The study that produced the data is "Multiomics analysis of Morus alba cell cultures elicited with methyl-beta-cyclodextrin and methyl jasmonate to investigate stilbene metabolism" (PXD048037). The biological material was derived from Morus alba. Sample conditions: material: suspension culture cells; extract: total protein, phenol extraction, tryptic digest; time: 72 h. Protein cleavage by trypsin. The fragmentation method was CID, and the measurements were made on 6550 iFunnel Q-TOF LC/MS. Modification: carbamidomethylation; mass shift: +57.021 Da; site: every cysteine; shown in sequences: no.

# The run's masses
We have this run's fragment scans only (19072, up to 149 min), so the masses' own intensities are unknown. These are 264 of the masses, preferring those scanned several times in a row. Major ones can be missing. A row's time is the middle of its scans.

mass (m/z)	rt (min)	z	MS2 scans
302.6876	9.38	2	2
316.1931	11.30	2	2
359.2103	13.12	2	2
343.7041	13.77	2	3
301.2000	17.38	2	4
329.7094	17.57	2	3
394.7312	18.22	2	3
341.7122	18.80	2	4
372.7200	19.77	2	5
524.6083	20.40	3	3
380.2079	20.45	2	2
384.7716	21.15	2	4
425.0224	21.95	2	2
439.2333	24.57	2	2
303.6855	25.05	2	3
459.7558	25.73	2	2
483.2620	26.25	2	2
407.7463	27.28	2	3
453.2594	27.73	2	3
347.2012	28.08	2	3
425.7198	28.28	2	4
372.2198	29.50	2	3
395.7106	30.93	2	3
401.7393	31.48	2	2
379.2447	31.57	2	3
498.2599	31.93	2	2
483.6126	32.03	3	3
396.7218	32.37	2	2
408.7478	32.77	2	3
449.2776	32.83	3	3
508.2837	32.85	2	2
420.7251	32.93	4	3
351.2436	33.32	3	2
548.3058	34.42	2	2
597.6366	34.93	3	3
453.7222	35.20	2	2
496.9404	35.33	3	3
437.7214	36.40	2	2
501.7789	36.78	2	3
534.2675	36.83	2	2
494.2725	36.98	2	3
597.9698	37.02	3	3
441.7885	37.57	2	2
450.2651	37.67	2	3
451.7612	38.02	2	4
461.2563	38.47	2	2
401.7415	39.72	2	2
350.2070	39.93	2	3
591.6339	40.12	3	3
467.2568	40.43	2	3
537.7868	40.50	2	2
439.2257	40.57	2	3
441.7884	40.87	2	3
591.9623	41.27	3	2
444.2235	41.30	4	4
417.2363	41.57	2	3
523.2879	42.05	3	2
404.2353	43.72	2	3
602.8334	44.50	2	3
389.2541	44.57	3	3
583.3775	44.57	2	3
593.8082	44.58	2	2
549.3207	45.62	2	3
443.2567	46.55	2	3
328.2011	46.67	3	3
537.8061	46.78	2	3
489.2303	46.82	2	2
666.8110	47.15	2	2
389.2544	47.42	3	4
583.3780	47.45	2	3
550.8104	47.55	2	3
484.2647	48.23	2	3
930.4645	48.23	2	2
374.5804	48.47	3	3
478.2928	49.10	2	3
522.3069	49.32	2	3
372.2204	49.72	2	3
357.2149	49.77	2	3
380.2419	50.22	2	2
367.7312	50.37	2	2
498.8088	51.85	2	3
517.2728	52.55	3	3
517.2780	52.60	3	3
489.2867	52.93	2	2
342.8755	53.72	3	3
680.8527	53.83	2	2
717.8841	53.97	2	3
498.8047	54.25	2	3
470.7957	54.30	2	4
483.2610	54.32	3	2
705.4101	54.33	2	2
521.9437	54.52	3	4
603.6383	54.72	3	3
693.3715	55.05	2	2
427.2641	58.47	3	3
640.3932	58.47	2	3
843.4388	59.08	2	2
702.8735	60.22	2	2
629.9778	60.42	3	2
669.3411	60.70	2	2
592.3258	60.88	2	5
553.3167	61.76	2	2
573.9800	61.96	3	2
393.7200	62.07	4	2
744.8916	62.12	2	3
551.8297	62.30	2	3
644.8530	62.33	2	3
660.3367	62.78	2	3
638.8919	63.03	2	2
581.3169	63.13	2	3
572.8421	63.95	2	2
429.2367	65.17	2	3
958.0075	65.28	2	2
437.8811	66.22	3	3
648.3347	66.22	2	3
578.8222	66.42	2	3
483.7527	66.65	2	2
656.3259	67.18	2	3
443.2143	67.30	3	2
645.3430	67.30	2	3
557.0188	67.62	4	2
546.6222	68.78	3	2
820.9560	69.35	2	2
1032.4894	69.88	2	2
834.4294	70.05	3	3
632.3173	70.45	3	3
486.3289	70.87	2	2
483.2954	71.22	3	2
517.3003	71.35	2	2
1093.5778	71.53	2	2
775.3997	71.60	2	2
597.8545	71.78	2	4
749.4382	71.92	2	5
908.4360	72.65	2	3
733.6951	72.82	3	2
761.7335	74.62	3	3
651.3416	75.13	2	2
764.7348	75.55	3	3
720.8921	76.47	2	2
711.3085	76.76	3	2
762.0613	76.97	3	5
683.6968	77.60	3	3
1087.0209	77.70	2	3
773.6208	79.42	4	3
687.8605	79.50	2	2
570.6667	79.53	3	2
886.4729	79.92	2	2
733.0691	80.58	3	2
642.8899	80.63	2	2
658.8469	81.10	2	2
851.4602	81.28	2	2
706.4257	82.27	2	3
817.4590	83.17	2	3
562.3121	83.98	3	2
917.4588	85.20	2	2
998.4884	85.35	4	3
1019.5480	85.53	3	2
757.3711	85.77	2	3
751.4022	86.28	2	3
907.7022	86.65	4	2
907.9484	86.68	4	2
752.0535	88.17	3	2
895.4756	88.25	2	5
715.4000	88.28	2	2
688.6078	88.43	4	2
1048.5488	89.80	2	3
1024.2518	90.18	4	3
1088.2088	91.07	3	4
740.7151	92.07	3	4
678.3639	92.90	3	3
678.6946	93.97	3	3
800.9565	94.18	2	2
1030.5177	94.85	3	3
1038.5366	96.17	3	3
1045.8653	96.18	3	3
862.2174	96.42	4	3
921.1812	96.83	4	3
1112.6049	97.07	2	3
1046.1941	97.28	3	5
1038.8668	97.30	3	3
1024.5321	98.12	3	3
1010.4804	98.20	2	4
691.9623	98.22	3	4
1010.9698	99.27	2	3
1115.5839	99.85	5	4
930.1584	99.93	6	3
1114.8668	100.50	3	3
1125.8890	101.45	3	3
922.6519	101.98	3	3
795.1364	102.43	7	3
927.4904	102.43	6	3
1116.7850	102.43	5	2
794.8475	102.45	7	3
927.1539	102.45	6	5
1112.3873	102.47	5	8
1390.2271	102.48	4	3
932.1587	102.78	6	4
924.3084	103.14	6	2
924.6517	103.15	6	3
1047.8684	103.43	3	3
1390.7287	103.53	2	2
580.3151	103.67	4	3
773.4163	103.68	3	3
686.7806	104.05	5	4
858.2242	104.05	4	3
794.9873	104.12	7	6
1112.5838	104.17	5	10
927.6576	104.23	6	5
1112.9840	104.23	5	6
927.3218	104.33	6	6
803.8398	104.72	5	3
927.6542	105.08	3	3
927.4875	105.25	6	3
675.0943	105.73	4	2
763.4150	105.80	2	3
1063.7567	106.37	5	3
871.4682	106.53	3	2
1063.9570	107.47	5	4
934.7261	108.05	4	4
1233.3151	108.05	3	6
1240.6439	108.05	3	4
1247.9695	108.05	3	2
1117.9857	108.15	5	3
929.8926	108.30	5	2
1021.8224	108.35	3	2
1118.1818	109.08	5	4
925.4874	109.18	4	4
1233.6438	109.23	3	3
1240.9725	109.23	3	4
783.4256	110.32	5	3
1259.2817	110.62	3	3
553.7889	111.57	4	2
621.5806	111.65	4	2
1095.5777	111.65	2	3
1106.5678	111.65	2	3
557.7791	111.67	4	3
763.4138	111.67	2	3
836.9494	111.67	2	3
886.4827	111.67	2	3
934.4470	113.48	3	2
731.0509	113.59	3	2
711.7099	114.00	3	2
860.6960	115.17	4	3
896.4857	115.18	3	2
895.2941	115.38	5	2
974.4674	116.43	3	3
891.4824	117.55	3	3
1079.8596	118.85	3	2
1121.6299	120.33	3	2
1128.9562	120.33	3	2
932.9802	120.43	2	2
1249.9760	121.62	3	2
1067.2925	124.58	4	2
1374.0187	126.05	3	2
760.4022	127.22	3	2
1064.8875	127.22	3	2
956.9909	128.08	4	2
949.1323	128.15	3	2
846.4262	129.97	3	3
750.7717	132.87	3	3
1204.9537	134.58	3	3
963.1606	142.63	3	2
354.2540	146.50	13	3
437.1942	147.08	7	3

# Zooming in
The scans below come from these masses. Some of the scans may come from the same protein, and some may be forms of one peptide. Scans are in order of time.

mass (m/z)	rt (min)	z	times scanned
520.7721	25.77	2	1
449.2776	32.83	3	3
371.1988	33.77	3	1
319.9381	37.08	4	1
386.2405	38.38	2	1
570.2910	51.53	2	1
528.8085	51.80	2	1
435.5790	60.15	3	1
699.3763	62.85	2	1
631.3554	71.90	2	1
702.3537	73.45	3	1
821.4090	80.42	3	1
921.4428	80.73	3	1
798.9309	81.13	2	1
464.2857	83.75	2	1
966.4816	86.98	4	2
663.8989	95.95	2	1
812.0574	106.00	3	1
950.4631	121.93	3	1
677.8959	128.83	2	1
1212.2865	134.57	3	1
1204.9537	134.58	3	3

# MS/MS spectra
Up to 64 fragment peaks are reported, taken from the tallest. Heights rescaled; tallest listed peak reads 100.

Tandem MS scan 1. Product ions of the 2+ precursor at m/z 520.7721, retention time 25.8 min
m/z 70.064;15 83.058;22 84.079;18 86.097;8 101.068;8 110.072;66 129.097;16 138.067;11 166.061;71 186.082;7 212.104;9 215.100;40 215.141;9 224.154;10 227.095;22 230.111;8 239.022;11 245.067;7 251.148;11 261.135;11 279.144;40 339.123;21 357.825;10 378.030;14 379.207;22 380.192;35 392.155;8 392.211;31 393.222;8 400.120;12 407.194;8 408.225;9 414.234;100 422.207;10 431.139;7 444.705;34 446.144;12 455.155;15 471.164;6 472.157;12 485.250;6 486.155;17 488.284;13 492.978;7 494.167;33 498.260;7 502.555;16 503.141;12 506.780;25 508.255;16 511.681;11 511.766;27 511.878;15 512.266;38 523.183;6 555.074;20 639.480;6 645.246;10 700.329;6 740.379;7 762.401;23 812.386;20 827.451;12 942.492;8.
Interpreted peaks: no ion series assigned
Best hit: no peptide assigned

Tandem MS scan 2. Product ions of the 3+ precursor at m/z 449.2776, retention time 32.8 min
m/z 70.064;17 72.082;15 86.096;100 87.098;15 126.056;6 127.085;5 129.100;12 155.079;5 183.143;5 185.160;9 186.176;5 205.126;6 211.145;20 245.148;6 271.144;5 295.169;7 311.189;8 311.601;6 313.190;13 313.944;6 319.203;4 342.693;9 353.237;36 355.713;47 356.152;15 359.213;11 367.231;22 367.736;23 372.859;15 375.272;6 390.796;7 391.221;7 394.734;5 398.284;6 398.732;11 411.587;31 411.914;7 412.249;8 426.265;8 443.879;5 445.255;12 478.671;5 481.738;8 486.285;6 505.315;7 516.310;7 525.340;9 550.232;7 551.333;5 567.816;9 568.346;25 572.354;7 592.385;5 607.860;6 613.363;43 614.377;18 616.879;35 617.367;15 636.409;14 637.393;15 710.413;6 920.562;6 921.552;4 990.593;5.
Interpreted peaks:
immonium P	70.064
immonium V	72.082
immonium L/I	86.096
immonium L/I iso1	87.098
b4-NH3(2+)	205.126
b2	211.145
y7(2+)	355.713
b7(2+)	367.231
y8(2+)	412.249
b4	426.265
b5-H2O	505.315
y5	516.310
y11(2+)	568.346
y12-H2O(2+)	607.860
y6	613.363
y12(2+)	616.879
b6	636.409
y7	710.413
y9	920.562
Best hit: LPSKPLPPAQAVK
Estimated confidence: 0.99
Alternative assignments: n/a

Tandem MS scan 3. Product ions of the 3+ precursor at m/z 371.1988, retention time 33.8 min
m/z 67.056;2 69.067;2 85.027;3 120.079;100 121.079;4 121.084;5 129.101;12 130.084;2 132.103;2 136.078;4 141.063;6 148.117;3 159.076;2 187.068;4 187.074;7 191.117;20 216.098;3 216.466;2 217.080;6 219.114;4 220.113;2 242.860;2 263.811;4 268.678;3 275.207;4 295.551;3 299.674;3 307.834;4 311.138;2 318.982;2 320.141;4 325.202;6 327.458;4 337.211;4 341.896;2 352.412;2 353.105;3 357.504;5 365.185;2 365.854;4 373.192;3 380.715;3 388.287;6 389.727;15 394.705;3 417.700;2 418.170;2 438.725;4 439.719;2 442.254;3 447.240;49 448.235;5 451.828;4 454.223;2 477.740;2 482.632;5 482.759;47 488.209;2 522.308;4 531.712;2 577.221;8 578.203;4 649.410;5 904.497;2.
Interpreted peaks:
immonium F	120.079
immonium F iso1	121.084
y1-H2O	129.101
y1-NH3	130.084
a2	191.117
b2	219.114
y2	275.207
y5(2+)	325.202
y6-H2O(2+)	380.715
y3	388.287
y6(2+)	389.727
y7-NH3(2+)	438.725
y7(2+)	447.240
y8(2+)	482.759
b5	577.221
y5	649.410
Best hit: FADENFIKK
Estimated confidence: 0.95
Alternative assignments: FADENFKLK (0.05)
Another sequence also explains some of the peaks.

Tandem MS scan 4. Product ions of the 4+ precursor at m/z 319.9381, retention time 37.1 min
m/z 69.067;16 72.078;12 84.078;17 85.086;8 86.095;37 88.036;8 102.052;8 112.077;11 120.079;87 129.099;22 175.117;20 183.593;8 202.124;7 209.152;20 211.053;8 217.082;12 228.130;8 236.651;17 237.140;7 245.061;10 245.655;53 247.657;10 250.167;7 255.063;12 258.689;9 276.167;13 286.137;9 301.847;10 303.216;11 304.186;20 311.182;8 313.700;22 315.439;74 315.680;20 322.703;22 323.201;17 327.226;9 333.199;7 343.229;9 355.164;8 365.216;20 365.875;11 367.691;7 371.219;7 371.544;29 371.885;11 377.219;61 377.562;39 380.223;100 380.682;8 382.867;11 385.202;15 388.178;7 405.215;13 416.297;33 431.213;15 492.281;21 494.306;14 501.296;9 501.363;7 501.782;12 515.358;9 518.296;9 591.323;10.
Interpreted peaks:
immonium V	72.078
immonium L/I	86.095
immonium F	120.079
y1	175.117
b2	276.167
y2	303.216
y5-H2O(2+)	313.700
prec-H2O(4+)	315.439
prec-NH3(4+)	315.680
y5(2+)	322.703
y6-H2O(2+)	371.219
y9(3+)	377.219
y6(2+)	380.223
b3-NH3	388.178
b3	405.215
y3	416.297
b7(2+)	431.213
y8-H2O(2+)	492.281
y4	515.358
b4	518.296
Best hit: FKEIDEVIKR
Estimated confidence: 0.99
Alternative assignments: n/a

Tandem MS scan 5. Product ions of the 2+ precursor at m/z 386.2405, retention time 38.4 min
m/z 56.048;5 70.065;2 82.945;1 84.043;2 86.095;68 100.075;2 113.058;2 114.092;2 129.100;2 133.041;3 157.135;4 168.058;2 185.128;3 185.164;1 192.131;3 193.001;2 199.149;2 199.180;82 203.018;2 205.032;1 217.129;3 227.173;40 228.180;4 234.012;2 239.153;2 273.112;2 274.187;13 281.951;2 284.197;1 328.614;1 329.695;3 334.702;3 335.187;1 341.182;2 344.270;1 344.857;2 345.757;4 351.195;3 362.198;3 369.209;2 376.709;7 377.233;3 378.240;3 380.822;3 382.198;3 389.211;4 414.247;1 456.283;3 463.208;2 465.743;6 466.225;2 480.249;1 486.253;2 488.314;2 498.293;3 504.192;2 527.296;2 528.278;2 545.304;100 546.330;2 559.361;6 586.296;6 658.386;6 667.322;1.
Interpreted peaks:
immonium L/I	86.095
a2	199.180
b2	227.173
y2	274.187
b3	284.197
y6(2+)	329.695
prec-H2O(2+)	377.233
y3	389.211
b5	498.293
y5-H2O	527.296
y5-NH3	528.278
y5	545.304
y6	658.386
Best hit: LIGVDVR
Estimated confidence: 0.90
Alternative assignments: n/a

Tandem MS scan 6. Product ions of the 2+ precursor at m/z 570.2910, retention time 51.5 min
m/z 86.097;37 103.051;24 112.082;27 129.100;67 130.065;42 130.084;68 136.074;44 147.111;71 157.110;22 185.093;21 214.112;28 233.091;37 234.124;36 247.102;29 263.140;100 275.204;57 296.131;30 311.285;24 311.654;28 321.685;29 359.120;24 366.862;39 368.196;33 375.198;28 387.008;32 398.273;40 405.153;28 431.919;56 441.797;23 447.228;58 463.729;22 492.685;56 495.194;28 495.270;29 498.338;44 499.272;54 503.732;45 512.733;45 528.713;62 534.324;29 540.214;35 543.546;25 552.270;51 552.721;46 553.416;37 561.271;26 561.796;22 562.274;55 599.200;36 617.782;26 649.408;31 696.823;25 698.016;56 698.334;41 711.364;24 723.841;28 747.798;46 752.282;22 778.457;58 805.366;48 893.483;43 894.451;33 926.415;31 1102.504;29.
Interpreted peaks:
immonium L/I	86.097
y1-NH3	130.084
y1	147.111
y2	275.204
y5	649.408
b6	752.282
y6	778.457
y7	893.483
Best hit: (fo)-FADENFIKK
Estimated confidence: 0.80
Alternative assignments: n/a

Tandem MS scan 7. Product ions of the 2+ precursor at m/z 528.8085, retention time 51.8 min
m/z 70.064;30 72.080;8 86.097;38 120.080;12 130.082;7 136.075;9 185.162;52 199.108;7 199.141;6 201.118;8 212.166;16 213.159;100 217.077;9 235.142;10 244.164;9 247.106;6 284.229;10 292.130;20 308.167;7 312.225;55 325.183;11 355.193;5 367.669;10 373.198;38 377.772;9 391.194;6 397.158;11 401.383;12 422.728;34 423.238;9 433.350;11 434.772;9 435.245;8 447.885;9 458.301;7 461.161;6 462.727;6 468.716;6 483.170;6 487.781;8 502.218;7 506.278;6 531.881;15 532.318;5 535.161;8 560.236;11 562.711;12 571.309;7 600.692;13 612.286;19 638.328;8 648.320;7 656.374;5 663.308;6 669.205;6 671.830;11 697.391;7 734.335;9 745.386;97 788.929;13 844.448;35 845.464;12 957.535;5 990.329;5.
Interpreted peaks:
immonium P	70.064
immonium V	72.080
immonium L/I	86.097
immonium F	120.080
a2	185.162
b2	213.159
y2	244.164
a3	284.229
b3	312.225
y3-NH3	355.193
y6(2+)	373.198
y7(2+)	422.728
y5	648.320
y6	745.386
y7	844.448
y8	957.535
Best hit: VIVPEFQPK
Estimated confidence: 0.85
Alternative assignments: n/a

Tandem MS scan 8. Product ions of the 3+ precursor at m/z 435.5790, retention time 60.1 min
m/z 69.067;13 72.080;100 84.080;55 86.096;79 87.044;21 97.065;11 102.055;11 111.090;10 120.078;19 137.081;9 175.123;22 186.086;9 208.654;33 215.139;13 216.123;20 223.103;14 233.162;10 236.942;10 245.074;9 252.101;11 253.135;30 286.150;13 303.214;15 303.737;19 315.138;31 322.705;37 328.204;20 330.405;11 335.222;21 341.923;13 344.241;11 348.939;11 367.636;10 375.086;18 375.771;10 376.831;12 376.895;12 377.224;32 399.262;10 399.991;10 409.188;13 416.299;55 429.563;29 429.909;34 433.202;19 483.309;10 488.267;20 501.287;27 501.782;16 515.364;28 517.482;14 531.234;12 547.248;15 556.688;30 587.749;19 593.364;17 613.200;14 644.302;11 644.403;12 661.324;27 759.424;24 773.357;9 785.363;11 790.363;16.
Against scan 4, the neutral mass is about 27.99 Da heavier. The peaks in common include that scan's y2, y3, y4, y5(2+) and y9(3+). Shifted by that mass: that scan's b3 to 433.202.
Interpreted peaks:
immonium V	72.080
immonium K-NH3	84.080
immonium L/I	86.096
immonium E	102.055
immonium F	120.078
y3(2+)	208.654
b2-H2O	286.150
y2	303.214
y5(2+)	322.705
y9(3+)	377.224
y3	416.299
prec-NH3(3+)	429.909
b3	433.202
y8(2+)	501.287
y4	515.364
b5-NH3	644.302
y5	644.403
b5	661.324
y6	759.424
b6	790.363
Best hit: (fo)-FKEIDEVIKR
Estimated confidence: 0.90
Alternative assignments: n/a

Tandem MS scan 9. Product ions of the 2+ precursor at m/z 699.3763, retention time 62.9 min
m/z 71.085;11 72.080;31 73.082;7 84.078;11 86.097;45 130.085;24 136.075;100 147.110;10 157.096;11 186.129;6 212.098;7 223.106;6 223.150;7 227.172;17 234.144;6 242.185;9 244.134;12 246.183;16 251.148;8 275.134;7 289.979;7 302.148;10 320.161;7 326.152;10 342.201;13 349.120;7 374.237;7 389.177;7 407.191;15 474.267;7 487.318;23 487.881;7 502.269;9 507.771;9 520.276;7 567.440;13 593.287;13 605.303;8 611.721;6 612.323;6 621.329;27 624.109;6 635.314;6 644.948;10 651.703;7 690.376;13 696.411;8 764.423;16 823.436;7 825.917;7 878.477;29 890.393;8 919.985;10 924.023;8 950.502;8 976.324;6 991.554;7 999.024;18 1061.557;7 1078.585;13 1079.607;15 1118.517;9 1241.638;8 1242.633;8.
Interpreted peaks:
immonium V	72.080
immonium V iso1	73.082
immonium L/I	86.097
y1-NH3	130.085
immonium Y	136.075
y1	147.110
b2	157.096
y2	246.183
b3-H2O	302.148
b3	320.161
y3	374.237
b4-H2O	389.177
b4	407.191
y4	487.318
b5-H2O	502.269
b5	520.276
y10-H2O(2+)	612.323
y10(2+)	621.329
prec-H2O(2+)	690.376
y6	764.423
y7	878.477
y8	991.554
y9-NH3	1061.557
y9	1078.585
y10	1241.638
y10 iso1	1242.633
Best hit: GVYSLNNYLQVK
Estimated confidence: 0.99
Alternative assignments: n/a

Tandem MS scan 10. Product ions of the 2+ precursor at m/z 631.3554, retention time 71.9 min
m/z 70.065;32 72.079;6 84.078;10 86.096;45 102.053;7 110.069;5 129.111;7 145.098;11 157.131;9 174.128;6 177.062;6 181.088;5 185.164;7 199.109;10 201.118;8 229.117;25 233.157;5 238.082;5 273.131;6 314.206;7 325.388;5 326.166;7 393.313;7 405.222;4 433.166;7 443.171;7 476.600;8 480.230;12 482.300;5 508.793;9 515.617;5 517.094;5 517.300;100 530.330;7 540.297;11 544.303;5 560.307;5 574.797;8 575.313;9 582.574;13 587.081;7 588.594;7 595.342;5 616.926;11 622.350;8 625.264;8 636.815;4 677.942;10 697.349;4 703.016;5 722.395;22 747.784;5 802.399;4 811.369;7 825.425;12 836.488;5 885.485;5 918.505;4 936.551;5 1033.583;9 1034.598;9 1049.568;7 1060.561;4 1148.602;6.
Interpreted peaks:
immonium P	70.065
immonium L/I	86.096
a2	201.118
b2	229.117
b3	326.166
y9-NH3(2+)	508.793
y9(2+)	517.300
b5	540.297
y10(2+)	574.797
prec-H2O(2+)	622.350
y6	722.395
y8-H2O	918.505
y8	936.551
y9	1033.583
y10	1148.602
Best hit: LDPTIYDALIK
Estimated confidence: 0.90
Alternative assignments: n/a

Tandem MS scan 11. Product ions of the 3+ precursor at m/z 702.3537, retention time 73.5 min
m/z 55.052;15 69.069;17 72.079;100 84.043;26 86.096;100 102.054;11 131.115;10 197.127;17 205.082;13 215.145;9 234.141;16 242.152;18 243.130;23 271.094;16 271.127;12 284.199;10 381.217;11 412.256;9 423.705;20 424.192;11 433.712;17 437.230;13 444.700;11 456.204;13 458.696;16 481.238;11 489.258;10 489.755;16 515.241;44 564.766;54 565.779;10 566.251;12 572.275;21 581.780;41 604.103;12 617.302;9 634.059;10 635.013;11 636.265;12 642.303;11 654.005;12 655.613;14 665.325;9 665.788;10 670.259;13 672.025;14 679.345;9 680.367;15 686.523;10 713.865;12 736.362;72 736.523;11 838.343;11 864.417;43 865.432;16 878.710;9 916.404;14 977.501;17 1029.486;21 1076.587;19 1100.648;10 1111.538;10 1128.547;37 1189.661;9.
Interpreted peaks:
immonium V	72.079
immonium L/I	86.096
a1	102.054
internal-IQ	242.152
internal-IQGI	412.256
y7-H2O(2+)	423.705
b8(2+)	458.696
y8(2+)	489.258
b9(2+)	515.241
b10(2+)	564.766
y4	566.251
b6-H2O	670.259
y5	679.345
b13(2+)	713.865
y6	736.362
y7	864.417
b8	916.404
y8	977.501
b9	1029.486
y9	1076.587
b10	1128.547
y10	1189.661
Best hit: EKDEADEVLVIQGIEFDR
Estimated confidence: 0.90
Alternative assignments: n/a

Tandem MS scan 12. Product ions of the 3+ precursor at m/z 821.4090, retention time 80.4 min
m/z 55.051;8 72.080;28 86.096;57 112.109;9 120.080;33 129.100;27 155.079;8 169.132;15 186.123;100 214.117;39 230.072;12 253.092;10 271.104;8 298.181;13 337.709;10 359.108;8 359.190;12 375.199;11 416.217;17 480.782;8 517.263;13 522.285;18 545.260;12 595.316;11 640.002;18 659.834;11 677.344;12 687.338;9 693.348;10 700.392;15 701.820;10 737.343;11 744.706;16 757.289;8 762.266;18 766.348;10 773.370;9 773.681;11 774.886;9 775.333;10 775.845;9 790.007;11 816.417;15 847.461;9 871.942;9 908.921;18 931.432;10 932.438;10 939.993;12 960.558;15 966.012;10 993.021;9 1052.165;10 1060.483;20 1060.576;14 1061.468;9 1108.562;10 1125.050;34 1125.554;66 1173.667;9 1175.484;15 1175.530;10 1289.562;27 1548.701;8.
Interpreted peaks:
immonium V	72.080
immonium L/I	86.096
immonium F	120.080
a2	186.123
b2	214.117
y3	359.190
y4	416.217
y5	517.263
b9-NH3(2+)	522.285
b12-NH3(2+)	693.348
y13(2+)	701.820
y14-H2O(2+)	766.348
y8	816.417
y9	931.432
y9 iso1	932.438
y10	1060.483
b9	1060.576
y20(2+)	1125.050
y20(2+) iso1	1125.554
b10	1173.667
y11	1175.484
y12	1289.562
Best hit: NVPIKFDVFINDEDDALTGPDK
Estimated confidence: 0.90
Alternative assignments: n/a

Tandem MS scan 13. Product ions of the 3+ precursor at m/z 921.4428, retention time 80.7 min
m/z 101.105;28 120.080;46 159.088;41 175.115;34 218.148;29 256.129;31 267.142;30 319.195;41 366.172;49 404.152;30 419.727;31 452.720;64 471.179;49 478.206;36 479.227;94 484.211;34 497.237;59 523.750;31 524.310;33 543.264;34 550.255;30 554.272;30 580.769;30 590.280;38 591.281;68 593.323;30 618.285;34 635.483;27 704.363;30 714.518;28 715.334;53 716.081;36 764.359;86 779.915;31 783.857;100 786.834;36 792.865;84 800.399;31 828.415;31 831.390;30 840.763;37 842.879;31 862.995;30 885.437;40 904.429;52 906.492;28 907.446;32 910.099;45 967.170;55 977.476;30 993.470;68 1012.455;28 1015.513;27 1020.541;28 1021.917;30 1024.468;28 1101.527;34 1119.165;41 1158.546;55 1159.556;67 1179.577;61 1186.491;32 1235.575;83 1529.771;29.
Interpreted peaks:
immonium K	101.105
immonium F	120.080
y2	218.148
y3	319.195
b9-H2O(2+)	452.720
b5	478.206
y4	479.227
b10(2+)	497.237
b11(2+)	554.272
b12-H2O(2+)	580.769
b6	591.281
b13(2+)	618.285
b7	704.363
y14(2+)	764.359
y15-H2O(2+)	783.857
y15(2+)	792.865
b18(2+)	831.390
b9-H2O	904.429
b10	993.470
b21(2+)	1012.455
y9	1101.527
y10	1158.546
y10 iso1	1159.556
b13	1235.575
Best hit: (fo)-HTGPGILSMANAGPGTNGSQFFICTAK
Estimated confidence: 0.40
Alternative assignments: HT(fo)GPGILSMANAGPGTNGSQFFICTAK (0.25)
The site of the modification is ambiguous.

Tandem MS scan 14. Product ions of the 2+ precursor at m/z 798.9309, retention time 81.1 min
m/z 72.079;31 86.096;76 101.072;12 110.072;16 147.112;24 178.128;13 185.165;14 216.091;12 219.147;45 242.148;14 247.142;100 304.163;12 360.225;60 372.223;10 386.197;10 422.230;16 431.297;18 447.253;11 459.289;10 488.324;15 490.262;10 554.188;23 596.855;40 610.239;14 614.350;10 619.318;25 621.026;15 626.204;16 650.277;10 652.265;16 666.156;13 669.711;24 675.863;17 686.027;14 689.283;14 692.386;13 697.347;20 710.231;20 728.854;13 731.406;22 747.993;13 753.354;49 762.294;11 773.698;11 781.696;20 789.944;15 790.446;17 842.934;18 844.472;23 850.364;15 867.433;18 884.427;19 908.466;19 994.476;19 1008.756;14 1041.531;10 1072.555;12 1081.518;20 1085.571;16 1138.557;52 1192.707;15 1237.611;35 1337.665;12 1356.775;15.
Interpreted peaks:
immonium V	72.079
immonium L/I	86.096
y1	147.112
a2	219.147
internal-GAL	242.148
b2	247.142
b3	360.225
a4	431.297
b4	459.289
y12(2+)	619.318
y13(2+)	675.863
b8	731.406
y6	753.354
b9	844.472
y10	1081.518
y11	1138.557
y12	1237.611
b13	1337.665
Best hit: VFIVGSGALGCEFLK
Estimated confidence: 0.99
Alternative assignments: n/a

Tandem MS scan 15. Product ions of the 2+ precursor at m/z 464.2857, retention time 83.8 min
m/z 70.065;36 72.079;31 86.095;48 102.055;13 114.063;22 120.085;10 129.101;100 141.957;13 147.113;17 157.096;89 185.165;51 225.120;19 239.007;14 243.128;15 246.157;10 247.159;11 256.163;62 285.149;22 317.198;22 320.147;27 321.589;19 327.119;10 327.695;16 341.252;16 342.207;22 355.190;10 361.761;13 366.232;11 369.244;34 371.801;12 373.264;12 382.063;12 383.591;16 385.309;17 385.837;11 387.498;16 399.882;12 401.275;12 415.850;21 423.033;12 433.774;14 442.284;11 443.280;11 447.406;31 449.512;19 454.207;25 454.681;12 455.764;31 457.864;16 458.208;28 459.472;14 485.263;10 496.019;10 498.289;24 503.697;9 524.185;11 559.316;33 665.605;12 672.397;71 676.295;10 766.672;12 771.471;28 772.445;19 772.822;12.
Interpreted peaks:
immonium V	72.079
immonium L/I	86.095
immonium E	102.055
a1	129.101
b1	157.096
y2	246.157
b2	256.163
y3	317.198
y6-H2O(2+)	327.695
a3	341.252
b3	369.244
prec-NH3(2+)	455.764
b4	498.289
y5	559.316
y6	672.397
y7	771.471
Best hit: (carb)-IVLELAAR
Estimated confidence: 0.90
Alternative assignments: n/a

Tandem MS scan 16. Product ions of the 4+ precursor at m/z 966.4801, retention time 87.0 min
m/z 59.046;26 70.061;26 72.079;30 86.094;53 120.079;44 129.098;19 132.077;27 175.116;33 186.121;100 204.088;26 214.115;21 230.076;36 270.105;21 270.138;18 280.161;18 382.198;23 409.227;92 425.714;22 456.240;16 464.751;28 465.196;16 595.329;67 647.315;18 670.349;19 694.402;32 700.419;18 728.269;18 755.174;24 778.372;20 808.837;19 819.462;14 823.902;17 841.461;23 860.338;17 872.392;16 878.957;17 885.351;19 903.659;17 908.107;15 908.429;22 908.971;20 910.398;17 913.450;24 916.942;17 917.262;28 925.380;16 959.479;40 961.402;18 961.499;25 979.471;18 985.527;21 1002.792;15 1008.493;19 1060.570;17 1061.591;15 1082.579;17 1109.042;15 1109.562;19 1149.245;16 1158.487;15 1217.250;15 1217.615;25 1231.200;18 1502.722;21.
Interpreted peaks:
immonium V	72.079
immonium L/I	86.094
immonium F	120.079
y1	175.116
a2	186.121
b2	214.115
internal-ND	230.076
internal-GPD	270.105
y3	409.227
y8-NH3(2+)	456.240
y8(2+)	464.751
y5	595.329
y6	694.402
b14(2+)	823.902
y7	841.461
b15-H2O(2+)	872.392
b16-NH3(2+)	908.429
b16(2+)	916.942
y18(2+)	959.479
y9	985.527
b9	1060.570
y21(2+)	1109.042
y33(3+)	1217.250
b28-H2O(2+)	1502.722
Best hit: NVPIKFDVFINDEDDALTGPDKSEFAGSFVSVPHR
Estimated confidence: 0.90
Alternative assignments: n/a

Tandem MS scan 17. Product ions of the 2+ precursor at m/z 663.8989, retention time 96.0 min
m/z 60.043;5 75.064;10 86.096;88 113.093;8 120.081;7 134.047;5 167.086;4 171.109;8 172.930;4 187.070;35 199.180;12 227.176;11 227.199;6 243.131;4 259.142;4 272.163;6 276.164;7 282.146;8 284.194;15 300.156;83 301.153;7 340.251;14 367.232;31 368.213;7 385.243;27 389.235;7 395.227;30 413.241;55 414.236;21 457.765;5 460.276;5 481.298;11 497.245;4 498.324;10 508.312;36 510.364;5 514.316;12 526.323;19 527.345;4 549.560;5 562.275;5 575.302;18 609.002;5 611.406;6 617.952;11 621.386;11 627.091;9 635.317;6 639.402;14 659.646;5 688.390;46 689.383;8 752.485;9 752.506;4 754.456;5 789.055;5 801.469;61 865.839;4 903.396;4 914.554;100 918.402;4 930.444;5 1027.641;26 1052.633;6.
Interpreted peaks:
immonium L/I	86.096
b2	187.070
internal-LI-CO	199.180
internal-LI	227.176
internal-IE	243.131
a3	272.163
b3-H2O	282.146
internal-GLI	284.194
b3	300.156
a4	385.243
y3	389.235
b4-H2O	395.227
b4	413.241
y4	460.276
a5	498.324
b5-H2O	508.312
y9(2+)	514.316
b5	526.323
y5	575.302
b6-H2O	621.386
b6	639.402
y6	688.390
b7	752.485
y7	801.469
y8	914.554
y9	1027.641
Best hit: EGLILLIDAIEK
Estimated confidence: 0.99
Alternative assignments: n/a

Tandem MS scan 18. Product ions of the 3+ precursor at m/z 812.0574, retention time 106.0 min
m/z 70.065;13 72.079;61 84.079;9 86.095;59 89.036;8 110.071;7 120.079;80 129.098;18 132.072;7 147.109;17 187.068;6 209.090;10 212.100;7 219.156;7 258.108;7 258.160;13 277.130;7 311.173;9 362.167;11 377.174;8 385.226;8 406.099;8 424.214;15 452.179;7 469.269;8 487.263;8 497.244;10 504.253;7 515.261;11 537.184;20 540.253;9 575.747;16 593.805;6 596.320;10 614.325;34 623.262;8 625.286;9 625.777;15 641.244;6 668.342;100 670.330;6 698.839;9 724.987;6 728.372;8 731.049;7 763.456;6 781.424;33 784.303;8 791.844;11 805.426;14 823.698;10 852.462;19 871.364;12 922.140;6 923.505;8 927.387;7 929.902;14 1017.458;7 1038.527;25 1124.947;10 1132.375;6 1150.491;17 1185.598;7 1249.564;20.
Interpreted peaks:
immonium P	70.065
immonium V	72.079
immonium L/I	86.095
immonium F	120.079
b3-H2O	212.100
internal-DAA	258.108
b4-H2O	311.173
internal-VWV	385.226
y4	424.214
a5	487.263
b5-H2O	497.244
b5	515.261
b6-H2O	596.320
b6	614.325
y6	668.342
b7	728.372
y7	781.424
y8	852.462
b8-NH3	871.364
y9	923.505
b9-H2O	1017.458
y10	1038.527
b10	1150.491
y11	1185.598
b11	1249.564
Best hit: AGTVWVNCFDVFDAAIPFGGYK
Estimated confidence: 0.99
Alternative assignments: n/a

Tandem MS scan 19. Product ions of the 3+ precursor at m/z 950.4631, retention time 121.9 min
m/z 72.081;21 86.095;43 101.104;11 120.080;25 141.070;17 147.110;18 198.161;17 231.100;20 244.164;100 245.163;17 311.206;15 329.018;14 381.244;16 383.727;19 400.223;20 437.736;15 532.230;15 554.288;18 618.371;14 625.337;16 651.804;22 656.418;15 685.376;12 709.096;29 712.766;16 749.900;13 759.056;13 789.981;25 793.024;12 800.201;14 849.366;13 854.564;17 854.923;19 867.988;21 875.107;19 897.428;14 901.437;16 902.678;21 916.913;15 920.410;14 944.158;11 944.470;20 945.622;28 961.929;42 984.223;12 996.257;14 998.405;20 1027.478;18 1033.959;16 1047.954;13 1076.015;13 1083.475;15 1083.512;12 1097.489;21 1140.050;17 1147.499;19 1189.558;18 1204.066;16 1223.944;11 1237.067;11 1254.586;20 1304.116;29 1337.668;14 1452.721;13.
Interpreted peaks:
immonium V	72.081
immonium L/I	86.095
y1	147.110
y2	244.164
b5-H2O	554.288
y6	656.418
b6	685.376
y8	854.564
prec-H2O(3+)	944.470
y21(2+)	1204.066
y22(2+)	1254.586
y13-H2O	1452.721
Best hit: LDITELLEDLDAEEDENVVVTLVPK, carrying a calcium ion in place of two protons (+37.947 Da) at an undetermined site
Estimated confidence: 0.40
Alternative assignments: n/a

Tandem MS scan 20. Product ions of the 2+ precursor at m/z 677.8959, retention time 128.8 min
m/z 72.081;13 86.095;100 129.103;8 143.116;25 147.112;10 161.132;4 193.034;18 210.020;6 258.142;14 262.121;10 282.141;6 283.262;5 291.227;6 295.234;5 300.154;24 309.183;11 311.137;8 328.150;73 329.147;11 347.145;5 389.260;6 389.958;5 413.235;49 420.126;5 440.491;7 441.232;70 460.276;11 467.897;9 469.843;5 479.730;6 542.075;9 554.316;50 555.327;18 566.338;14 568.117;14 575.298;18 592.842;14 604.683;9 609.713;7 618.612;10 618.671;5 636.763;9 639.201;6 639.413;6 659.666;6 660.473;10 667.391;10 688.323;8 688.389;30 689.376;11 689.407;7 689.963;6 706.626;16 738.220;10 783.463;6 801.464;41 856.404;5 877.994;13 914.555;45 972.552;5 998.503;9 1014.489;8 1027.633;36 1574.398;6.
Compared with scan 17, this peptide measures about 27.99 Da heavier. Shared peaks include that scan's y4, y5, y6, y7, y8 and y9. Shifted by that mass: scan 17's b3 to 328.150, b4 to 441.232, b5 to 554.316, b6 to 667.391.
Interpreted peaks:
immonium L/I	86.095
y1-H2O	129.103
y1	147.112
y2-H2O	258.142
a3	300.154
b3	328.150
a4	413.235
b4	441.232
y4	460.276
b5	554.316
y5	575.298
b6	667.391
y6	688.389
y7-H2O	783.463
y7	801.464
y8	914.555
y9	1027.633
Best hit: (fo)-EGLILLIDAIEK
Estimated confidence: 0.90
Alternative assignments: n/a

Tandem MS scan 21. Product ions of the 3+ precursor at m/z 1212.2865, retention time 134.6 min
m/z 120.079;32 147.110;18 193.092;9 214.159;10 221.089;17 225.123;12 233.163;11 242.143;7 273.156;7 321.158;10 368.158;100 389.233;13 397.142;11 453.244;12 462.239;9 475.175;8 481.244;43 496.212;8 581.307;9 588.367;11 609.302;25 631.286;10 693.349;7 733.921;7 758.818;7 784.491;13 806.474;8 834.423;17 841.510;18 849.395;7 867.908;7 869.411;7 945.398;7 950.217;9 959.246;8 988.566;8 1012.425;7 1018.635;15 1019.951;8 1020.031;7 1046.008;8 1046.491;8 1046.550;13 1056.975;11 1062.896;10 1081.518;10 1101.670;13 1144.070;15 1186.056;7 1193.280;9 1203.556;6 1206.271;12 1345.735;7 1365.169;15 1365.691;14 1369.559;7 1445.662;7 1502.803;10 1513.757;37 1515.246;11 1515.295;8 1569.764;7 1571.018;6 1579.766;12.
Interpreted peaks:
immonium F	120.079
y1	147.110
b2	221.089
b3	368.158
b4	481.244
a5	581.307
y5	588.367
b5	609.302
y7	784.491
y8	841.510
y9	988.566
y18(2+)	1020.031
y10	1101.670
prec-H2O(3+)	1206.271
y12	1345.735
y24(2+)	1365.169
y27(2+)	1513.757
b14-NH3	1579.766
Best hit: GYFIQPTVFSNVQDDMLIAQDEIFGPVQSILK with a sodium ion in place of a proton (+21.982 Da); the site is not settled
Estimated confidence: 0.40
Alternative assignments: n/a

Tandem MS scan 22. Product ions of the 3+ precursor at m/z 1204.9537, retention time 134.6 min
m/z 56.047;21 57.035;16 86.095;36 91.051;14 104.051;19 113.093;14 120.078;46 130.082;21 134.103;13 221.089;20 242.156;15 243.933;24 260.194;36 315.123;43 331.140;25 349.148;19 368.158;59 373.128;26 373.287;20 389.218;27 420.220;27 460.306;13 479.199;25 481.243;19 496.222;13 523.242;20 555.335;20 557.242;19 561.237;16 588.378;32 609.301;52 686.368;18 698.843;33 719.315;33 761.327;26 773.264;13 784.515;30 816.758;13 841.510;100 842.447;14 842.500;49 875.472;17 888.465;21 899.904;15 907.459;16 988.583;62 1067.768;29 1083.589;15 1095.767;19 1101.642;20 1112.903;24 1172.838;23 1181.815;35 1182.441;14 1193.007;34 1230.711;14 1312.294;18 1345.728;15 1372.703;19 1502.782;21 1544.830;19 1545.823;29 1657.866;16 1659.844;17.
Interpreted peaks:
immonium L/I	86.095
immonium M	104.051
immonium F	120.078
b2	221.089
y2	260.194
internal-FSN-H2O	331.140
internal-FSN	349.148
b3	368.158
y3	373.287
internal-FIQ	389.218
y4	460.306
b4	481.243
y5	588.378
b5	609.301
y8	841.510
b8-H2O	888.465
y9	988.583
y11	1230.711
y12	1345.728
y27(2+)	1502.782
y14	1544.830
y14 iso1	1545.823
Best hit: GYFIQPTVFSNVQDDMLIAQDEIFGPVQSILK
Estimated confidence: 0.90
Alternative assignments: n/a

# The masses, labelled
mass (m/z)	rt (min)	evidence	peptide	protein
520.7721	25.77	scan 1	unknown	-
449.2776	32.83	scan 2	LPSKPLPPAQAVK	Hyaluronan/mRNA-binding protein domain-containing protein (W9RPW5)
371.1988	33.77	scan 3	FADENFIKK	Peptidyl-prolyl cis-trans isomerase (W9QSX5)
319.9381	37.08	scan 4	FKEIDEVIKR	aldehyde dehydrogenase (NAD(+)) (W9RMT5)
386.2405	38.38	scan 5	LIGVDVR	phosphopyruvate hydratase (W9SEQ1)
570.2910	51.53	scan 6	(fo)-FADENFIKK (uncertain)	Peptidyl-prolyl cis-trans isomerase (W9QSX5), if the peptide is right
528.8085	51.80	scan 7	VIVPEFQPK	E1 ubiquitin-activating enzyme (W9QQR2)
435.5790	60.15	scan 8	(fo)-FKEIDEVIKR	aldehyde dehydrogenase (NAD(+)) (W9RMT5)
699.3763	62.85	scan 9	GVYSLNNYLQVK	aldehyde dehydrogenase (NAD(+)) (W9RMT5)
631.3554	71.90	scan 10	LDPTIYDALIK	RuvB-like helicase (W9QZR4)
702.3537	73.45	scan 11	EKDEADEVLVIQGIEFDR	Polyphenol oxidase (W9RDC2)
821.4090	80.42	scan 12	NVPIKFDVFINDEDDALTGPDK	Polyphenol oxidase (W9RDC2)
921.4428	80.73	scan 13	(fo)-HTGPGILSMANAGPGTNGSQFFICTAK (only a guess)	Peptidyl-prolyl cis-trans isomerase (W9QSX5), if the peptide is right
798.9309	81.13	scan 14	VFIVGSGALGCEFLK	E1 ubiquitin-activating enzyme (W9QQR2)
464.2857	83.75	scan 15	(carb)-IVLELAAR	aldehyde dehydrogenase (NAD(+)) (W9RMT5)
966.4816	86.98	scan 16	NVPIKFDVFINDEDDALTGPDKSEFAGSFVSVPHR	Polyphenol oxidase (W9RDC2)
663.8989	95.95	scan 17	EGLILLIDAIEK	phosphopyruvate hydratase (W9SEQ1)
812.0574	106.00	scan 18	AGTVWVNCFDVFDAAIPFGGYK	aldehyde dehydrogenase (NAD(+)) (W9RMT5)
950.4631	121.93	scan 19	LDITELLEDLDAEEDENVVVTLVPK + a calcium ion in place of two protons (+37.947 Da) (site open) (only a guess)	Polyphenol oxidase (W9RDC2), if the peptide is right
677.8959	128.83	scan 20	(fo)-EGLILLIDAIEK	phosphopyruvate hydratase (W9SEQ1)
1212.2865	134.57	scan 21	GYFIQPTVFSNVQDDMLIAQDEIFGPVQSILK, carrying a sodium ion in place of a proton (+21.982 Da) at an undetermined site (only a guess)	aldehyde dehydrogenase (NAD(+)) (W9RMT5), if the peptide is right
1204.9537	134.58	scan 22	GYFIQPTVFSNVQDDMLIAQDEIFGPVQSILK	aldehyde dehydrogenase (NAD(+)) (W9RMT5)

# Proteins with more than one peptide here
- Scans 4, 8, 9, 15, 18 and 22: 5 peptides of aldehyde dehydrogenase (NAD(+)) (L484_014994, W9RMT5, Morus notabilis). These scans cover residues 297-304, 423-464, 493-514 and 523-534 of its 546 residues. Scan 21 may belong here too.
- Scans 5, 17 and 20: 2 peptides of phosphopyruvate hydratase (L484_004312, W9SEQ1, Morus notabilis). These scans cover residues 140-146 and 283-294 of its 538 residues.
- Scans 7 and 14: 2 peptides of E1 ubiquitin-activating enzyme (L484_011695, W9QQR2, Morus notabilis). These scans cover residues 507-521 and 834-842 of its 1093 residues.
- Scans 11, 12 and 16: 3 peptides of Polyphenol oxidase (L484_012131, W9RDC2, Morus notabilis). These scans cover residues 495-547 of its 601 residues. Scan 19 may belong here too.